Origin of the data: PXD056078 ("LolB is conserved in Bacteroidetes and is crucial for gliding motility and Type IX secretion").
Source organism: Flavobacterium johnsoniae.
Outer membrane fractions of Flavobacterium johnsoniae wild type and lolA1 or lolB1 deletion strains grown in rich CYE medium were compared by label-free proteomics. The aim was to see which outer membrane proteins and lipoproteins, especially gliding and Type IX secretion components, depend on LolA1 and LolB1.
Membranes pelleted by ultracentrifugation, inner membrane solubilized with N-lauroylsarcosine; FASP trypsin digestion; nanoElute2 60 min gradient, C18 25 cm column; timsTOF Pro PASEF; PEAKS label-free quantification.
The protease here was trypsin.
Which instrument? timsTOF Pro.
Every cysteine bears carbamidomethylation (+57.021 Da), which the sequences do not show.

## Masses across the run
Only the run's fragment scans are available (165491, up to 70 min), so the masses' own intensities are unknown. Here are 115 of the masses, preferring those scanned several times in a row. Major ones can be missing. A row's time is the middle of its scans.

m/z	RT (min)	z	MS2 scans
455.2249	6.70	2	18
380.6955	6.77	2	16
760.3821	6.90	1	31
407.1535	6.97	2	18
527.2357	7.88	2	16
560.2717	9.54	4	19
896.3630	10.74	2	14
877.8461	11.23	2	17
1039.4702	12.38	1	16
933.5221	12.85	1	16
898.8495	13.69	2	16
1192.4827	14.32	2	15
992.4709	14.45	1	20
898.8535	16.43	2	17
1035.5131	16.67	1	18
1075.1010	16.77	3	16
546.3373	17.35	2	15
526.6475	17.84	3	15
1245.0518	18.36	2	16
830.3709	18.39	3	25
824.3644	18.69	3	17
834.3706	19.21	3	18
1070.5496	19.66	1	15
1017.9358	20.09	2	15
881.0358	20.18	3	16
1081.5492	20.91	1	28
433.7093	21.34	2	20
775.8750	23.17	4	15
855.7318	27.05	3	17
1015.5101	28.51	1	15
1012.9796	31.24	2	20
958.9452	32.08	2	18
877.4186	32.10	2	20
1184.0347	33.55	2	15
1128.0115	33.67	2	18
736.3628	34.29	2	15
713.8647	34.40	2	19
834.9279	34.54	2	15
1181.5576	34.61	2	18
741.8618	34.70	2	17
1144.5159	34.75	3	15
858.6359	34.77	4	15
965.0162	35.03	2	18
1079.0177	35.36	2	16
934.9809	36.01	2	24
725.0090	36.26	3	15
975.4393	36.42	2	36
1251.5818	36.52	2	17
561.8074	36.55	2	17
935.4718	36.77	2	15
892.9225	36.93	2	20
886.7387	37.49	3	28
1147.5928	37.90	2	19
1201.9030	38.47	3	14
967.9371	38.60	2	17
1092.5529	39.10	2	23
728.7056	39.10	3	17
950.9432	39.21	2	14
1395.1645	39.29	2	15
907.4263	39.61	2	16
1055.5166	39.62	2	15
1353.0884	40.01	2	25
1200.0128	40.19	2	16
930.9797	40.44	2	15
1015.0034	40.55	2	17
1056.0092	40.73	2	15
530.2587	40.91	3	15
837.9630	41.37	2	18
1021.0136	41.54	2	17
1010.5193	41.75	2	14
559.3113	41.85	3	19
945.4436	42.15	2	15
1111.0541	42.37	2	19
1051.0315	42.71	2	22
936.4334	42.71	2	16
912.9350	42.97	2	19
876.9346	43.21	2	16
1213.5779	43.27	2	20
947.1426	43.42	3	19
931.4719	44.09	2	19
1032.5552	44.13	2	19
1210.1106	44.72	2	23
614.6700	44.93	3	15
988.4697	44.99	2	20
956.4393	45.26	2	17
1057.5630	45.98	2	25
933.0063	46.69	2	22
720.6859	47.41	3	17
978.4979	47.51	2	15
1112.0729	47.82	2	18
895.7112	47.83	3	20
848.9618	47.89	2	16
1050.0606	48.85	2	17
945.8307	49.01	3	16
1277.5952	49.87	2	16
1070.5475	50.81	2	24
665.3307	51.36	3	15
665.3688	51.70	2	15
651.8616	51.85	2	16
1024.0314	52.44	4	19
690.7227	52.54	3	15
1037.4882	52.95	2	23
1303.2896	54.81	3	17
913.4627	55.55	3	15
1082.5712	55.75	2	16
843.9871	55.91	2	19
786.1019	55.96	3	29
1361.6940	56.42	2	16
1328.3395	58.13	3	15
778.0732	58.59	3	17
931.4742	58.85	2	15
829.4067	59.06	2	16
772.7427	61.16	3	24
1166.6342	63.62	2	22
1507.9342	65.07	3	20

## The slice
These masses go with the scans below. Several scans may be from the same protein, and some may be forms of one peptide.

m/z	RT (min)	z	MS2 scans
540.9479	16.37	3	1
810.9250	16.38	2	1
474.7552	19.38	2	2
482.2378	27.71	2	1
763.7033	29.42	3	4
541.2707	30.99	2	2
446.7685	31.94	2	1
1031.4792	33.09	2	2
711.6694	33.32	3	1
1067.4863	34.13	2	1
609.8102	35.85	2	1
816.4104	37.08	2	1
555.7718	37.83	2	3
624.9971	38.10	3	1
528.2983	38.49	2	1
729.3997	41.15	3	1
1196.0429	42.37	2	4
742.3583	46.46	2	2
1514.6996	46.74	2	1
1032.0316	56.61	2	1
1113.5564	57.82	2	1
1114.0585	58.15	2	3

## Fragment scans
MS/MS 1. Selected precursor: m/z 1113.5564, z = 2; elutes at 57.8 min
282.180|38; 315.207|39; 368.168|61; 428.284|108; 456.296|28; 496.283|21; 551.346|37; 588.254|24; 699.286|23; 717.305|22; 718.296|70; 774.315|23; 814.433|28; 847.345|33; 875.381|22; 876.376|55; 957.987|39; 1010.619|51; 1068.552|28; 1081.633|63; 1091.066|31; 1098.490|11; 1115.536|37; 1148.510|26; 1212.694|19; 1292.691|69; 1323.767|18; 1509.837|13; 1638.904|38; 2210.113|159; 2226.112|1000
Top hit: YGGYFEWLEANGNIALLPAK (45%); else YGGYFEWLEANGNLALLPAK (45%)
These differ only by I and L, which have the same mass.
Protein: SusC-like TonB-dependent receptor (Fjoh_1405, A5FK31)
Fragment ions for the leading candidate: 315.207 y3; 428.284 y4; 588.254 b5; 699.286 b6-H2O; 717.305 b6; 1010.619 y10; 1081.633 y11; 1323.767 y13; 1509.837 y14; 1638.904 y15

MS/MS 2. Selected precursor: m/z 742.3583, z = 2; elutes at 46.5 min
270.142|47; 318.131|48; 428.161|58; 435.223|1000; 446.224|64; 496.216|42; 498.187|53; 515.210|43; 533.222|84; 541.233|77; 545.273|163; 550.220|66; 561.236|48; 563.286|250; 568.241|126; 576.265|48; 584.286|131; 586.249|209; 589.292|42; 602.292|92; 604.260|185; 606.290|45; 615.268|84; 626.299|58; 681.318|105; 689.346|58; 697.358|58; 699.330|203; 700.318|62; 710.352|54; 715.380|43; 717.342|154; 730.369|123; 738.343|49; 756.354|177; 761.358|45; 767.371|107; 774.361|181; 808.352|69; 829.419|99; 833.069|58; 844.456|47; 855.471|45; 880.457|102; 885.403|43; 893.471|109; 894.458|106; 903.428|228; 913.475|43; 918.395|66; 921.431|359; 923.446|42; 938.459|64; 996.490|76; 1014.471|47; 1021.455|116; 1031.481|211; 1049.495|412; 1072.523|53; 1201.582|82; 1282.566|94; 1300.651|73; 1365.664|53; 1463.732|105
Top hit: QSTESALGFQPTAF (90%)
Protein: SusC-like TonB-dependent receptor (Fjoh_1405, A5FK31)
Fragment ions: 318.131 int. STE; 435.223 y4; 515.210 b5-H2O; 533.222 b5; 545.273 y5-H2O; 563.286 y5; 576.265 a6; 586.249 b6-H2O; 604.260 b6; 689.346 a7; 699.330 b7-H2O; 700.318 b7-NH3; 710.352 y6; 717.342 b7; 756.354 b8-H2O; 767.371 y7; 774.361 b8; 880.457 y8; 903.428 b9-H2O; 921.431 b9; 1031.481 b10-H2O; 1049.495 b10

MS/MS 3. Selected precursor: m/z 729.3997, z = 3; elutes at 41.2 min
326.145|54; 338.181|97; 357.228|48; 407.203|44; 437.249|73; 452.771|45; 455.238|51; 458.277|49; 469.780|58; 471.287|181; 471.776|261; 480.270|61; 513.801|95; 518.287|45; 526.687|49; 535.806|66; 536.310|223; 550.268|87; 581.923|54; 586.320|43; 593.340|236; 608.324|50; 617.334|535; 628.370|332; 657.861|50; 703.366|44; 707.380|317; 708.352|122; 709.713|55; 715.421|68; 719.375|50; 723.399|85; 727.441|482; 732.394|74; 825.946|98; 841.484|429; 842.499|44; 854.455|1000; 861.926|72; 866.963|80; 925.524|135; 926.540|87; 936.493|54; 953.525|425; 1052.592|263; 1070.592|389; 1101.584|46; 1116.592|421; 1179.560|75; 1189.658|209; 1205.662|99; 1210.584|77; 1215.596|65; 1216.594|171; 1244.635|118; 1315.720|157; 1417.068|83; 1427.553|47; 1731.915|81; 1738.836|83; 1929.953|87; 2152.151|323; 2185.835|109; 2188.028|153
Top hit: RVTLGTVNTQYVFNGVVYR (99%)
Protein: SusC-like TonB-dependent receptor (Fjoh_1405, A5FK31)
Fragment ions: 338.181 y2; 357.228 b3; 437.249 y3; 471.776 b9++; 535.806 b10++; 536.310 y4; 593.340 y5; 608.324 b11-H2O++; 617.334 b11++; 628.370 b6; 657.861 b12-H2O++; 707.380 y6; 723.399 prec-H2O+++; 727.441 b7; 825.946 b15++; 841.484 b8; 854.455 y7; 866.963 b16-NH3++; 925.524 b9-NH3; 936.493 y8-NH3; 953.525 y8; 1052.592 b10-H2O; 1070.592 b10; 1116.592 y9; 1244.635 y10; 1315.720 b12-NH3; 1731.915 b16-H2O

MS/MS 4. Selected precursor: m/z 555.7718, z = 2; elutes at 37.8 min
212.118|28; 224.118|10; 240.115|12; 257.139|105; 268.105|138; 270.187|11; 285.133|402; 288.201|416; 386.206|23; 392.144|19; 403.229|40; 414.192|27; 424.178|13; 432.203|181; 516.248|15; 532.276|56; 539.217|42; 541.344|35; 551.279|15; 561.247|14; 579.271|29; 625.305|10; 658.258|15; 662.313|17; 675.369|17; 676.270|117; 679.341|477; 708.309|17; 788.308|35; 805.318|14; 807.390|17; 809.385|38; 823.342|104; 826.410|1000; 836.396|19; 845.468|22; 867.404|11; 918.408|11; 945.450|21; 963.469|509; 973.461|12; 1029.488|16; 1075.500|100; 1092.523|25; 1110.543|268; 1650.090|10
Top hit: FHFFEDLR (99%)
Protein: SusC-like TonB-dependent receptor (Fjoh_1405, A5FK31)
Fragment ions: 257.139 a2; 285.133 b2; 288.201 y2; 386.206 y3-NH3; 392.144 int. FED; 403.229 y3; 414.192 b3-H2O; 432.203 b3; 532.276 y4; 539.217 int. FFED; 551.279 a4; 561.247 int. HFFE; 579.271 b4; 662.313 y5-NH3; 679.341 y5; 708.309 b5; 809.385 y6-NH3; 823.342 b6; 826.410 y6; 918.408 b7-H2O; 945.450 y7-H2O; 963.469 y7; 1110.543 prec

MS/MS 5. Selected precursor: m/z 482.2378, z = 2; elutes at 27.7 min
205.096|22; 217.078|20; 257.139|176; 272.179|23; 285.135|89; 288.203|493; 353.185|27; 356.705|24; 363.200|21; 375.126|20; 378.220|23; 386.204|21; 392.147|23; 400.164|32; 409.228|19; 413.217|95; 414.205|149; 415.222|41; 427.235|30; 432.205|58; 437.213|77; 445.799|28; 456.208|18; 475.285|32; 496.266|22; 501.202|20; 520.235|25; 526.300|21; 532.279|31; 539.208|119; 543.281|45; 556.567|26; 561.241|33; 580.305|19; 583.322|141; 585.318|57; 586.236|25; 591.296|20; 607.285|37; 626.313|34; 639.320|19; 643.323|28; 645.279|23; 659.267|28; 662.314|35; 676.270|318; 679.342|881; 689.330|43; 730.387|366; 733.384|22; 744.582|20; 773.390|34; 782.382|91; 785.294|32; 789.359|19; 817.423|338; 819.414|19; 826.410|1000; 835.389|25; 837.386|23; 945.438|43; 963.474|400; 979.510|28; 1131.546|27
Compared with scan 4, this peptide measures about 147.07 Da lighter. The peaks in common include scan 4's y2, y4, y5 and y6. Moved by the same mass: scan 4's b3 to 285.135 (b2 here), b4 to 432.205 (b3 here), b5 to 561.241 (b4 here), b6 to 676.270 (b5 here).
Top hit: HFFEDLR (99%)
Protein: SusC-like TonB-dependent receptor (Fjoh_1405, A5FK31)
Fragment ions: 257.139 a2; 285.135 b2; 288.203 y2; 386.204 y3-NH3; 392.147 int. FED; 432.205 b3; 532.279 y4; 561.241 b4; 662.314 y5-NH3; 676.270 b5; 679.342 y5; 789.359 b6; 826.410 y6; 963.474 prec

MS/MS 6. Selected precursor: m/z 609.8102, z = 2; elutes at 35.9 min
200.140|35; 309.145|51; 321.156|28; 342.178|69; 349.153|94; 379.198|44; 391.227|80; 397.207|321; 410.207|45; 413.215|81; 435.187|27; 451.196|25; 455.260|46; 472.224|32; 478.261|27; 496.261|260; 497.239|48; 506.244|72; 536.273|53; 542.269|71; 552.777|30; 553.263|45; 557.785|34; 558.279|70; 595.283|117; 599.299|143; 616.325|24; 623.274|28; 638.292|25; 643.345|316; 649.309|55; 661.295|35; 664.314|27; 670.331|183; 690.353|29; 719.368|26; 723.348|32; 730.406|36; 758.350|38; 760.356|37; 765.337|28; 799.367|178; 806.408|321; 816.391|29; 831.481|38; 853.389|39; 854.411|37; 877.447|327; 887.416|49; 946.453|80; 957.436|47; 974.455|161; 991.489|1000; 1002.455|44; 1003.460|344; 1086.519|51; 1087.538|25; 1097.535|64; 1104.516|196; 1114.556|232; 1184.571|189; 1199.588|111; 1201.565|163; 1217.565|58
Top hit: NLNAYFVYSK (99%)
Protein: SusC-like TonB-dependent receptor (Fjoh_1405, A5FK31)
Fragment ions: 200.140 a2; 342.178 b3; 349.153 int. NAY; 379.198 y3-H2O; 397.207 y3; 410.207 int. YFV; 413.215 b4; 497.239 int. FVYS; 643.345 y5; 723.348 b6; 806.408 y6; 877.447 y7; 974.455 y8-NH3; 991.489 y8; 1087.538 y9-NH3
Likely also present: ITGFEAGYGFR (2+), giving 542.269 y4; 670.331 y6; 1003.460 y9; 1104.516 y10

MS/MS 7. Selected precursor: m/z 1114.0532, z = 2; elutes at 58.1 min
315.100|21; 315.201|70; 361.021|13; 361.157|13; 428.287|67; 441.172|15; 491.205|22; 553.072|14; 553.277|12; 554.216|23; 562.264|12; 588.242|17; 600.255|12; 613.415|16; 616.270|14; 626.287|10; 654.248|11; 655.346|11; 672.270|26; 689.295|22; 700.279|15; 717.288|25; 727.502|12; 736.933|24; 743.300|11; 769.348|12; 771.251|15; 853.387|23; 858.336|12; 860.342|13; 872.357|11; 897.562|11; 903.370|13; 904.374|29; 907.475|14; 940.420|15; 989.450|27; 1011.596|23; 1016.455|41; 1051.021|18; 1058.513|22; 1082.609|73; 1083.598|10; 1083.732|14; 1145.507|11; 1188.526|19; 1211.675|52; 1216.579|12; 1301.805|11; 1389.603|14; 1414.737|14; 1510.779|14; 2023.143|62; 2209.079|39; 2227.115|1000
Top hit: YGGYFEWLEAN(+0.98)GNIALLPAK (40%); else YGGYFEWLEAN(+0.98)GNLALLPAK (40%); else YGGYFEWLEANGN(+0.98)IALLPAK (5%)
Protein: SusC-like TonB-dependent receptor (Fjoh_1405, A5FK31)
Fragment ions for the leading candidate: 315.201 y3; 428.287 y4; 441.172 b4; 588.242 b5; 689.295 a6; 717.288 b6; 903.370 b7; 1011.596 y10; 1016.455 b8; 1082.609 y11; 1145.507 b9; 1211.675 y12; 2227.115 prec

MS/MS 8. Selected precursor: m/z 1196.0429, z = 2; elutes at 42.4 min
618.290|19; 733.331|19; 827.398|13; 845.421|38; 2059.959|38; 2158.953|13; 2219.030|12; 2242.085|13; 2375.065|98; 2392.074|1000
Top hit: SSGTWVNLGNYDTYTDDLQNK (60%)
Protein: SusC-like TonB-dependent receptor (Fjoh_1405, A5FK31), if the peptide is right
Fragment ions: 618.290 b6; 827.398 b8-H2O; 845.421 b8

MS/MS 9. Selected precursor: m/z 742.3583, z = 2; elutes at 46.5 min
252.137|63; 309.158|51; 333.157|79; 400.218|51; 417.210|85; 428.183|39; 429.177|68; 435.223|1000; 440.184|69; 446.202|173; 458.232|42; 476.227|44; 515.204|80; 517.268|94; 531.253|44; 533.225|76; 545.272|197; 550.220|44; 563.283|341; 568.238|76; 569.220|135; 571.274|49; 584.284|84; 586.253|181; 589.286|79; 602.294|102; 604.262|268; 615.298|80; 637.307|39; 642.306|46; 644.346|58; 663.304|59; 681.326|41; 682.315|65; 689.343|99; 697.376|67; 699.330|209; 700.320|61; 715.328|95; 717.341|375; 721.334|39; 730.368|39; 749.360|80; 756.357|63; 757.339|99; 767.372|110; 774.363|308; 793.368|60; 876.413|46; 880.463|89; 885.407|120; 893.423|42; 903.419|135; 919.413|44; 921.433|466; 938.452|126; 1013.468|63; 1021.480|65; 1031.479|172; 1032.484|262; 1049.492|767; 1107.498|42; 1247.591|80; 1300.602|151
The same precursor as scan 2 and at about the same time. Shared peaks include that scan's b7, b8, b9, b10, y4, y5, y7 and y8.
Top hit: QSTESALGFQPTAF (99%)
Protein: SusC-like TonB-dependent receptor (Fjoh_1405, A5FK31)
Fragment ions: 333.157 int. GFQ; 417.210 y4-H2O; 428.183 b4-H2O; 435.223 y4; 533.225 b5; 545.272 y5-H2O; 563.283 y5; 586.253 b6-H2O; 604.262 b6; 689.343 a7; 699.330 b7-H2O; 700.320 b7-NH3; 717.341 b7; 749.360 y7-H2O; 756.357 b8-H2O; 757.339 b8-NH3; 767.372 y7; 774.363 b8; 880.463 y8; 903.419 b9-H2O; 921.433 b9; 1031.479 b10-H2O; 1049.492 b10; 1247.591 b12

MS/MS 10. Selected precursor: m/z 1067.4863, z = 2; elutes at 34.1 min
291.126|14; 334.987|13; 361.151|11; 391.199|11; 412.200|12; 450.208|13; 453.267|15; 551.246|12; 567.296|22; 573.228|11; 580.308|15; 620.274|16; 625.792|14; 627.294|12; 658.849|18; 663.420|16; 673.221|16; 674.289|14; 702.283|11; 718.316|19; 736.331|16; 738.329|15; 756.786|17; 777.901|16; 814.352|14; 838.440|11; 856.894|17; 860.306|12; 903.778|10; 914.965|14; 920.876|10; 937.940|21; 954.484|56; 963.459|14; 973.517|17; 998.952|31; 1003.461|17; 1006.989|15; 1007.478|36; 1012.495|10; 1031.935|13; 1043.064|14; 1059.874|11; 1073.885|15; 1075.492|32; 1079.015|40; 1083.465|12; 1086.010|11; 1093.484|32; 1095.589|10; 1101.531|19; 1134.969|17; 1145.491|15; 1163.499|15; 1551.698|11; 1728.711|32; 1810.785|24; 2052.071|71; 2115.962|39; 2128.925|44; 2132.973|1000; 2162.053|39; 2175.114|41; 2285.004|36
Top hit: AGYGTTGQQ(+0.98)DISPQYDYLR (75%)
Protein: SusC-like TonB-dependent receptor (Fjoh_1405, A5FK31), if the peptide is right
Fragment ions: 551.246 b6; 718.316 b8-H2O; 736.331 b8; 954.484 y7; 1003.461 y17++; 1093.484 b11; 1163.499 b12-NH3

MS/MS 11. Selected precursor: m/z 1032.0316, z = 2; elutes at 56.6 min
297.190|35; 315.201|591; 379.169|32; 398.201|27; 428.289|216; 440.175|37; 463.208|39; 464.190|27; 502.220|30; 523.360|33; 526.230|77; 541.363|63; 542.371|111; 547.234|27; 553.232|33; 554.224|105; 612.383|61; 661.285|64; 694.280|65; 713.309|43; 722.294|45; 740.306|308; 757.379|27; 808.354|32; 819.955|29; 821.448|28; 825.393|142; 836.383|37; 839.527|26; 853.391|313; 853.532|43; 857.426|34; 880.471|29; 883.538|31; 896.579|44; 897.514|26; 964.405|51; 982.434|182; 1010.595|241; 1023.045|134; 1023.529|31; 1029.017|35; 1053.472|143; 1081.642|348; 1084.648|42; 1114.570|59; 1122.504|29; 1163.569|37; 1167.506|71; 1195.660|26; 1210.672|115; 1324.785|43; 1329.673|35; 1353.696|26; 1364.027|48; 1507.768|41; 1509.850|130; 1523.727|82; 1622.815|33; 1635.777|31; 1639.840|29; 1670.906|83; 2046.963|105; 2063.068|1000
Top hit: GGYFEWLEANGNIALLPAK (50%); else GGYFEWLEANGNLALLPAK (50%)
These differ only by I and L, which have the same mass.
Protein: SusC-like TonB-dependent receptor (Fjoh_1405, A5FK31)
Fragment ions for the leading candidate: 297.190 y3-H2O; 315.201 y3; 428.289 y4; 526.230 a5; 541.363 y5; 554.224 b5; 722.294 b6-H2O; 740.306 b6; 819.955 y15++; 825.393 a7; 839.527 y8; 853.391 b7; 964.405 b8-H2O; 982.434 b8; 1010.595 y10; 1023.045 prec-H2O++; 1023.529 prec-NH3++; 1053.472 b9; 1081.642 y11; 1167.506 b10; 1210.672 y12; 1509.850 y14; 1635.777 b15; 2063.068 prec

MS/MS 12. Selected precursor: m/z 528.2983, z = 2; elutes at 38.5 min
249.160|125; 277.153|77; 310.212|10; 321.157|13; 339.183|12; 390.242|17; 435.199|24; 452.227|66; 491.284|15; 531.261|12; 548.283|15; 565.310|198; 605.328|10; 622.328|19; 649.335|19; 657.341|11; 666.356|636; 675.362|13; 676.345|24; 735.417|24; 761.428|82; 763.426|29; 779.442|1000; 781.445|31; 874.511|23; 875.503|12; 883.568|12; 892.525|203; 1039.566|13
Top hit: YLLTLNYR (99%)
Protein: SusC-like TonB-dependent receptor (Fjoh_1405, A5FK31)
Fragment ions: 249.160 a2; 277.153 b2; 321.157 y2-NH3; 390.242 b3; 435.199 y3-NH3; 452.227 y3; 491.284 b4; 548.283 y4-NH3; 565.310 y4; 649.335 y5-NH3; 666.356 y5; 761.428 y6-H2O; 779.442 y6; 874.511 y7-H2O; 875.503 y7-NH3; 892.525 y7

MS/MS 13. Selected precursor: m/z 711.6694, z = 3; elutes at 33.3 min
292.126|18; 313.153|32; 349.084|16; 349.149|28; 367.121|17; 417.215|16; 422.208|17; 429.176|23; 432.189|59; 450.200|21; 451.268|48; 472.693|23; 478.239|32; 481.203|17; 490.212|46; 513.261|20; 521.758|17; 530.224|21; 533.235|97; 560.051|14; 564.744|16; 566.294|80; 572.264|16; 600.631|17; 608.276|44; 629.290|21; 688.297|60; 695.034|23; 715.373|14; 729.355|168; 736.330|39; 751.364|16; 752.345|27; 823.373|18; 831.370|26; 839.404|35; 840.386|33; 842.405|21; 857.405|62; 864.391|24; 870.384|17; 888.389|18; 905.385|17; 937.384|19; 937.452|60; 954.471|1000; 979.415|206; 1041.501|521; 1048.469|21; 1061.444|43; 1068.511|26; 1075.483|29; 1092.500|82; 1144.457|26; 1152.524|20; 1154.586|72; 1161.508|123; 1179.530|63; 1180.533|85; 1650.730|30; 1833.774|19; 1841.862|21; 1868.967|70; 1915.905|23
Top hit: AGYGTTGQQDISPQYDYLR (99%)
Protein: SusC-like TonB-dependent receptor (Fjoh_1405, A5FK31)
Fragment ions: 292.126 b3; 313.153 int. SPQ; 349.149 b4; 422.208 a5; 429.176 int. GQQD; 432.189 b5-H2O; 450.200 b5; 451.268 y3; 533.235 b6-H2O; 566.294 y4; 608.276 b7; 729.355 y5; 736.330 b8; 839.404 y6-H2O; 840.386 y6-NH3; 842.405 y14++; 864.391 b9; 937.452 y7-NH3; 954.471 y7; 979.415 b10; 1041.501 y8; 1075.483 b11-NH3; 1092.500 b11; 1154.586 y9; 1161.508 b12-H2O; 1179.530 b12; 1180.533 b12 M+1; 1841.862 y16

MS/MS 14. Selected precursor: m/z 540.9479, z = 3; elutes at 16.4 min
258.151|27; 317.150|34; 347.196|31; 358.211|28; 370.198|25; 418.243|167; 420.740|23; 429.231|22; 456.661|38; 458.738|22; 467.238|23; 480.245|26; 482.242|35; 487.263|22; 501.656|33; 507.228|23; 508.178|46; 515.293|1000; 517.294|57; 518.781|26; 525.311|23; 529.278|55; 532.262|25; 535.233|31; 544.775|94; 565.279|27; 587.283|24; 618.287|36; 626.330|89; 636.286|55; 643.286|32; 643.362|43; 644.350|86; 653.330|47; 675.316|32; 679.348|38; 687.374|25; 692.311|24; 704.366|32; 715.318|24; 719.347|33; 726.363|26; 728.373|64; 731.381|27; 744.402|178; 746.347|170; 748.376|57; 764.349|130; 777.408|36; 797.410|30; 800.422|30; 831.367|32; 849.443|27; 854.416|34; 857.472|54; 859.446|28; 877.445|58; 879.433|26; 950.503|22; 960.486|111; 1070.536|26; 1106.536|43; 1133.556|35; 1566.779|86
Top hit: EKYQSGALTQPAATR (90%)
Protein: SusC-like TonB-dependent receptor (Fjoh_1405, A5FK31)
Fragment ions: 258.151 y5++; 418.243 y4; 420.740 y8-NH3++; 515.293 y5; 544.775 b10-H2O++; 618.287 b5-H2O; 626.330 y6-NH3; 643.362 y6; 675.316 b6-H2O; 744.402 y7; 746.347 b7-H2O; 764.349 b7; 849.443 a8; 857.472 y8; 859.446 b8-H2O; 877.445 b8; 960.486 b9-H2O; 1106.536 b10

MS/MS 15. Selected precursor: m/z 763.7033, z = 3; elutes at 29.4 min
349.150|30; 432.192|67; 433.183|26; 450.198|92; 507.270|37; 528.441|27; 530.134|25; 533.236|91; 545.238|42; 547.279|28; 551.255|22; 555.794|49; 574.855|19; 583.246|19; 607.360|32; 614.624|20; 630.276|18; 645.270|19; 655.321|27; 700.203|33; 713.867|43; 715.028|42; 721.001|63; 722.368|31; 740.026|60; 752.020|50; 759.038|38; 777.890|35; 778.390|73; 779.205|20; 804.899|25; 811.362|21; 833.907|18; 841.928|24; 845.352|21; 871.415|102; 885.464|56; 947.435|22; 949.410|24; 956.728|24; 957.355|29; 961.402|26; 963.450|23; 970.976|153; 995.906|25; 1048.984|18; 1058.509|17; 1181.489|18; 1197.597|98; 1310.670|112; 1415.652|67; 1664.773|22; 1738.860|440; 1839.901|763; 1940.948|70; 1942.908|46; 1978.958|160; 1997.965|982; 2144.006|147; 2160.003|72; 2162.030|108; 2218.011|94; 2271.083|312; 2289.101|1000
Compared with scan 13, the neutral mass is about 156.10 Da heavier. Shared peaks include scan 13's b4 and b5. Shifted by that mass: that scan's y3 to 607.360 (y4 here), y5 to 885.464 (y6 here), y8 to 1197.597 (y9 here), y9 to 1310.670 (y10 here), y16 to 1997.965 (y17 here).
Top hit: AGYGTTGQQDISPQYDYLRR (99%)
Protein: SusC-like TonB-dependent receptor (Fjoh_1405, A5FK31)
Fragment ions: 349.150 b4; 432.192 b5-H2O; 450.198 b5; 507.270 y7++; 533.236 b6-H2O; 547.279 y8-NH3++; 551.255 b6; 555.794 y8++; 607.360 y4; 740.026 y19+++; 885.464 y6; 961.402 b10-H2O; 970.976 y16++; 1048.984 b19-H2O++; 1197.597 y9; 1310.670 y10; 1664.773 y13-NH3; 1738.860 y14; 1839.901 y15; 1940.948 y16; 1997.965 y17; 2144.006 y18-NH3; 2218.011 y19; 2289.101 prec

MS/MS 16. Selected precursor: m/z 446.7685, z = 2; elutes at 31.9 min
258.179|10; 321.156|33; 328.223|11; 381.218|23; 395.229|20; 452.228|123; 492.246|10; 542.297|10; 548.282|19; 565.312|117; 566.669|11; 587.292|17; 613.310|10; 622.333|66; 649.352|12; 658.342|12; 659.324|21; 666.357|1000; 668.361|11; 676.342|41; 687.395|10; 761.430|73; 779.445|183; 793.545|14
Compared with scan 12, this peptide measures about 163.06 Da lighter. Shared peaks include scan 12's y3, y4, y5 and y6. Shifted by that mass: scan 12's b4 to 328.223 (b3 here).
Top hit: LLTLNYR (99%)
Protein: SusC-like TonB-dependent receptor (Fjoh_1405, A5FK31)
Fragment ions: 321.156 y2-NH3; 328.223 b3; 381.218 y6-H2O++; 452.228 y3; 492.246 int. TLNY; 548.282 y4-NH3; 565.312 y4; 666.357 y5; 761.430 y6-H2O; 779.445 y6

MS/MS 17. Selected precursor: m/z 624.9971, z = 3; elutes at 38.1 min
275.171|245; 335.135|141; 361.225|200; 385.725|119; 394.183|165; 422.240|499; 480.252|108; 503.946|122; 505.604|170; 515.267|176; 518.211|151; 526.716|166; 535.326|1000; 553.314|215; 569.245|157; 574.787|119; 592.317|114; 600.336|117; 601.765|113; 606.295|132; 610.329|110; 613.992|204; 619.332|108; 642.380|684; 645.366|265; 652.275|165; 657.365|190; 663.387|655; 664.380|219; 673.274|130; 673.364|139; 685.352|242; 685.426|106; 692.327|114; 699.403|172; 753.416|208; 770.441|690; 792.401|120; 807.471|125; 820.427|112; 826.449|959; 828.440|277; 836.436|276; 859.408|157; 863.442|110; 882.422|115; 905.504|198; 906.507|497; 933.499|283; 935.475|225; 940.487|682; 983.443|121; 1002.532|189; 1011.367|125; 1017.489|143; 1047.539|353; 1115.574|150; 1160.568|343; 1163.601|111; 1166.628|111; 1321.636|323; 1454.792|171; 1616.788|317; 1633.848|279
Top hit: LKLDATAGYNYQLFQK (99%)
Protein: SusC-like TonB-dependent receptor (Fjoh_1405, A5FK31)
Fragment ions: 275.171 y2; 335.135 int. GYN; 385.725 b8++; 422.240 y3; 515.267 b10-H2O++; 535.326 y4; 619.332 prec-NH3+++; 642.380 b6; 663.387 y5; 753.416 b8-NH3; 770.441 b8; 826.449 y6; 905.504 a9; 933.499 b9; 940.487 y7; 1047.539 b10; 1160.568 y9; 1321.636 b12-NH3

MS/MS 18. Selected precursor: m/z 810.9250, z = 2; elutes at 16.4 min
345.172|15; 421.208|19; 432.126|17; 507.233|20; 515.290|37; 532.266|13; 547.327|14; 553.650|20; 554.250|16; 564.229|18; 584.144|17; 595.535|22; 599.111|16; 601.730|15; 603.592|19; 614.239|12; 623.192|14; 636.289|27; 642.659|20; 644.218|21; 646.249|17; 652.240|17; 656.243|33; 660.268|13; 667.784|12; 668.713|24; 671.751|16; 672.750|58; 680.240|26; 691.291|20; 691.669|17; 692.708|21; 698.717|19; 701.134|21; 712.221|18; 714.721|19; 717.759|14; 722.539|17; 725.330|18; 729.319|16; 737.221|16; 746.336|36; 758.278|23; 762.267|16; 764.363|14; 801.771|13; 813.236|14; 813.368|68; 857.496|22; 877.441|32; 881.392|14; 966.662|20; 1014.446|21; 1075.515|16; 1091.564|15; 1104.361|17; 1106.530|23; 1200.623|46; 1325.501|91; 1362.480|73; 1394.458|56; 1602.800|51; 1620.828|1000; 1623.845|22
Same neutral mass as scan 14, at another charge and at about the same time. Shared peaks include that scan's b7, b8, b10 and y5.
Top hit: EKYQSGALTQPAATR (90%)
Protein: SusC-like TonB-dependent receptor (Fjoh_1405, A5FK31)
Fragment ions: 421.208 b3; 515.290 y5; 636.289 b5; 746.336 b7-H2O; 764.363 b7; 857.496 y8; 877.441 b8; 1106.530 b10; 1200.623 y12; 1620.828 prec

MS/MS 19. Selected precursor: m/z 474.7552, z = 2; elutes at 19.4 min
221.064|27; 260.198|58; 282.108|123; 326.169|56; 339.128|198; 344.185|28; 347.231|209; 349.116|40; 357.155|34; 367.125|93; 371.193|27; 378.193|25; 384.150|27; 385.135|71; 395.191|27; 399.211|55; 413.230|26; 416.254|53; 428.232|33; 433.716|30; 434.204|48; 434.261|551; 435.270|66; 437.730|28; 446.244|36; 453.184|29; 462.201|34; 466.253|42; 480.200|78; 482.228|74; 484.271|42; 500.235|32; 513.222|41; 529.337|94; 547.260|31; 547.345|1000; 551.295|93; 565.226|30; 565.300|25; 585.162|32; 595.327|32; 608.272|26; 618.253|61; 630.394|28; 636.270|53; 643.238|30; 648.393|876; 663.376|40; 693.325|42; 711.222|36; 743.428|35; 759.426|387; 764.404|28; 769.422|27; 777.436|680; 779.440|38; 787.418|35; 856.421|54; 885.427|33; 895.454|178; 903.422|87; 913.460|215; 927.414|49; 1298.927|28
Top hit: GNETLSSLK (99%)
Protein: SusC-like TonB-dependent receptor (Fjoh_1405, A5FK31)
Fragment ions: 260.198 y2; 347.231 y3; 384.150 b4-H2O; 385.135 b4-NH3; 416.254 y4-H2O; 434.261 y4; 437.730 y8-NH3++; 446.244 y8++; 529.337 y5-H2O; 547.345 y5; 648.393 y6; 759.426 y7-H2O; 777.436 y7

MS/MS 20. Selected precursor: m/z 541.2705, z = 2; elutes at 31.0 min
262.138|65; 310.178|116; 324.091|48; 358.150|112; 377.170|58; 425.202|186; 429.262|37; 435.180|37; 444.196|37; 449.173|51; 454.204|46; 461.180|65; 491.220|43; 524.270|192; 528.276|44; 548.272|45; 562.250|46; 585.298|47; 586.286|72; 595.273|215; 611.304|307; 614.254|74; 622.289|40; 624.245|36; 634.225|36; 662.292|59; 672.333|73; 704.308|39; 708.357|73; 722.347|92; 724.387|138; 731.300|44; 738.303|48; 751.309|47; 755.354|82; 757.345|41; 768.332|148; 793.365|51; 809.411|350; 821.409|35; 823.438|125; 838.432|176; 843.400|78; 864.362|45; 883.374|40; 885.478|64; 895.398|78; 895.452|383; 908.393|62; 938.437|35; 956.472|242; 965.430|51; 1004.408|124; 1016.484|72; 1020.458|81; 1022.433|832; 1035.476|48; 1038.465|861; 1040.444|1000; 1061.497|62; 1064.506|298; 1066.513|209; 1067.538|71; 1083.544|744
Top hit: WGNISVDYK (99%)
Protein: SusC-like TonB-dependent receptor (Fjoh_1405, A5FK31)
Fragment ions: 310.178 y2; 358.150 b3; 425.202 y3; 454.204 b4-NH3; 524.270 y4; 611.304 y5; 724.387 y6; 821.409 y7-NH3; 838.432 y7; 895.452 y8

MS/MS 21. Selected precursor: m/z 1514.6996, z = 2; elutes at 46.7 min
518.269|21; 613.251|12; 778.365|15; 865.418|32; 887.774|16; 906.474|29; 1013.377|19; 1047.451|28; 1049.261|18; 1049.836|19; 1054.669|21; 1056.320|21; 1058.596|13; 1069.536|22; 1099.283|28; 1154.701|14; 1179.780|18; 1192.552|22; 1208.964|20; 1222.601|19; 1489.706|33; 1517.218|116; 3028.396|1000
Top hit: NQFQDEDAVIGSAISFDPTQSPYQAGSR (60%)
Protein: SusC-like TonB-dependent receptor (Fjoh_1405, A5FK31), if the peptide is right
Fragment ions: 518.269 y5; 865.418 y8; 1047.451 b9; 3028.396 prec

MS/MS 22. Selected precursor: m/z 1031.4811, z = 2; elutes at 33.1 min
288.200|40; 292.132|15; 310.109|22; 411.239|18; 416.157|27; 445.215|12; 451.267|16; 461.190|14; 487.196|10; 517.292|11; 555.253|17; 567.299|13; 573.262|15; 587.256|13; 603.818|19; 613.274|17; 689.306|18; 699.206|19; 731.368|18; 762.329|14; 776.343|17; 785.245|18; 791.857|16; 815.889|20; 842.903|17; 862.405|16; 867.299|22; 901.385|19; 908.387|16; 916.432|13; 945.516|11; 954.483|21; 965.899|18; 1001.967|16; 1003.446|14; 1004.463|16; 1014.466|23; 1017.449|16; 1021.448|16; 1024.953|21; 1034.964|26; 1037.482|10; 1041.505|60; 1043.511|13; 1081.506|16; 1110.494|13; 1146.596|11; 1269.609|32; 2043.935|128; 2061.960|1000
Compared with scan 13, this peptide measures about 71.04 Da lighter. Shared peaks include that scan's y3, y7 and y8. Moved by the same mass: that scan's b10 to 908.387 (b9 here), b11 to 1021.448 (b10 here).
Top hit: GYGTTGQQDISPQYDYLR (90%)
Protein: SusC-like TonB-dependent receptor (Fjoh_1405, A5FK31)
Fragment ions: 288.200 y2; 451.267 y3; 908.387 b9; 954.483 y7; 1003.446 b10-H2O; 1021.448 b10; 1041.505 y8; 1269.609 y10; 2061.960 prec

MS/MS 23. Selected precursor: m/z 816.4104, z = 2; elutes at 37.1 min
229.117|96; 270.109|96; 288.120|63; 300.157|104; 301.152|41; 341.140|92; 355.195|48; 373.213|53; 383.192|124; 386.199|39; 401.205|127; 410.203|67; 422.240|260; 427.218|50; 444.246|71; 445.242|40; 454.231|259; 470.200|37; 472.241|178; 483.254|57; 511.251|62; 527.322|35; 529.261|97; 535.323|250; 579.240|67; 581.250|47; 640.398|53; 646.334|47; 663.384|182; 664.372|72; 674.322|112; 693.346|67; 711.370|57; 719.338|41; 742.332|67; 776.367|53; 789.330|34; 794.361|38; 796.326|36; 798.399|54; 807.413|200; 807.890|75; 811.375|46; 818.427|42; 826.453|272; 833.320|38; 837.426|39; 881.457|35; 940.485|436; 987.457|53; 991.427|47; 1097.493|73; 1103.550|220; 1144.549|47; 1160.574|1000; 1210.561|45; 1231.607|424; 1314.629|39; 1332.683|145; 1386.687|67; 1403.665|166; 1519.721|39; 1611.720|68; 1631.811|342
Top hit: IDATAGYNYQLFQK (50%); else LDATAGYNYQLFQK (50%)
These differ only by I and L, which have the same mass.
Protein: SusC-like TonB-dependent receptor (Fjoh_1405, A5FK31)
Fragment ions for the leading candidate: 229.117 b2; 270.109 int. DAT-H2O; 288.120 int. DAT; 300.157 b3; 301.152 int. ATAG; 383.192 b4-H2O; 401.205 b4; 422.240 y3; 444.246 a5; 454.231 b5-H2O; 472.241 b5; 511.251 b6-H2O; 529.261 b6; 535.323 y4; 663.384 y5; 674.322 b7-H2O; 693.346 y12-H2O++; 789.330 b8-NH3; 807.413 prec-H2O++; 807.890 prec-NH3++; 826.453 y6; 940.485 y7; 1097.493 b10; 1103.550 y8; 1160.574 y9; 1210.561 b11; 1231.607 y10; 1314.629 y11-H2O; 1332.683 y11; 1386.687 y12-NH3; 1631.811 prec

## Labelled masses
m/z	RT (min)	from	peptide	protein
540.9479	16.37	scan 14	EKYQSGALTQPAATR	SusC-like TonB-dependent receptor (A5FK31)
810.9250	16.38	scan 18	EKYQSGALTQPAATR	SusC-like TonB-dependent receptor (A5FK31)
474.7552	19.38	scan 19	GNETLSSLK	SusC-like TonB-dependent receptor (A5FK31)
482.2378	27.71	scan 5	HFFEDLR	SusC-like TonB-dependent receptor (A5FK31)
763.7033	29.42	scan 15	AGYGTTGQQDISPQYDYLRR	SusC-like TonB-dependent receptor (A5FK31)
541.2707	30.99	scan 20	WGNISVDYK	SusC-like TonB-dependent receptor (A5FK31)
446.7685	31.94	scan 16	LLTLNYR	SusC-like TonB-dependent receptor (A5FK31)
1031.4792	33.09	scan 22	GYGTTGQQDISPQYDYLR	SusC-like TonB-dependent receptor (A5FK31)
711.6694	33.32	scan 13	AGYGTTGQQDISPQYDYLR	SusC-like TonB-dependent receptor (A5FK31)
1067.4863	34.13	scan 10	AGYGTTGQQ(+0.98)DISPQYDYLR (uncertain)	SusC-like TonB-dependent receptor (A5FK31), if the peptide is right
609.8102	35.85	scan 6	NLNAYFVYSK	SusC-like TonB-dependent receptor (A5FK31)
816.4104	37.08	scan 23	IDATAGYNYQLFQK (I or L uncertain)	SusC-like TonB-dependent receptor (A5FK31)
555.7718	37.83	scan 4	FHFFEDLR	SusC-like TonB-dependent receptor (A5FK31)
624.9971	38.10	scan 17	LKLDATAGYNYQLFQK	SusC-like TonB-dependent receptor (A5FK31)
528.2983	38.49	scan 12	YLLTLNYR	SusC-like TonB-dependent receptor (A5FK31)
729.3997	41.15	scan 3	RVTLGTVNTQYVFNGVVYR	SusC-like TonB-dependent receptor (A5FK31)
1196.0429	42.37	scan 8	SSGTWVNLGNYDTYTDDLQNK (uncertain)	SusC-like TonB-dependent receptor (A5FK31), if the peptide is right
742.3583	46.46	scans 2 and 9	QSTESALGFQPTAF	SusC-like TonB-dependent receptor (A5FK31)
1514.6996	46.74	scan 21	NQFQDEDAVIGSAISFDPTQSPYQAGSR (uncertain)	SusC-like TonB-dependent receptor (A5FK31), if the peptide is right
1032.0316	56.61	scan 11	GGYFEWLEANGNIALLPAK (I or L uncertain)	SusC-like TonB-dependent receptor (A5FK31)
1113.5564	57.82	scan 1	YGGYFEWLEANGNIALLPAK (I or L uncertain)	SusC-like TonB-dependent receptor (A5FK31)
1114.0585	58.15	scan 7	YGGYFEWLEAN(+0.98)GNIALLPAK (site uncertain)	SusC-like TonB-dependent receptor (A5FK31)

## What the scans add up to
- Scans 1, 2, 3, 4, 5, 6, 7, 9, 11, 12, 13, 14, 15, 16, 17, 18, 19, 20, 22 and 23: 17 peptides of SusC-like TonB-dependent receptor (Fjoh_1405, A5FK31). These scans cover residues 395-414, 433-449, 467-480, 502-511, 516-546, 573-580, 613-621 and 624-661 of its 993 residues. Scans 8, 10 and 21 may belong here too.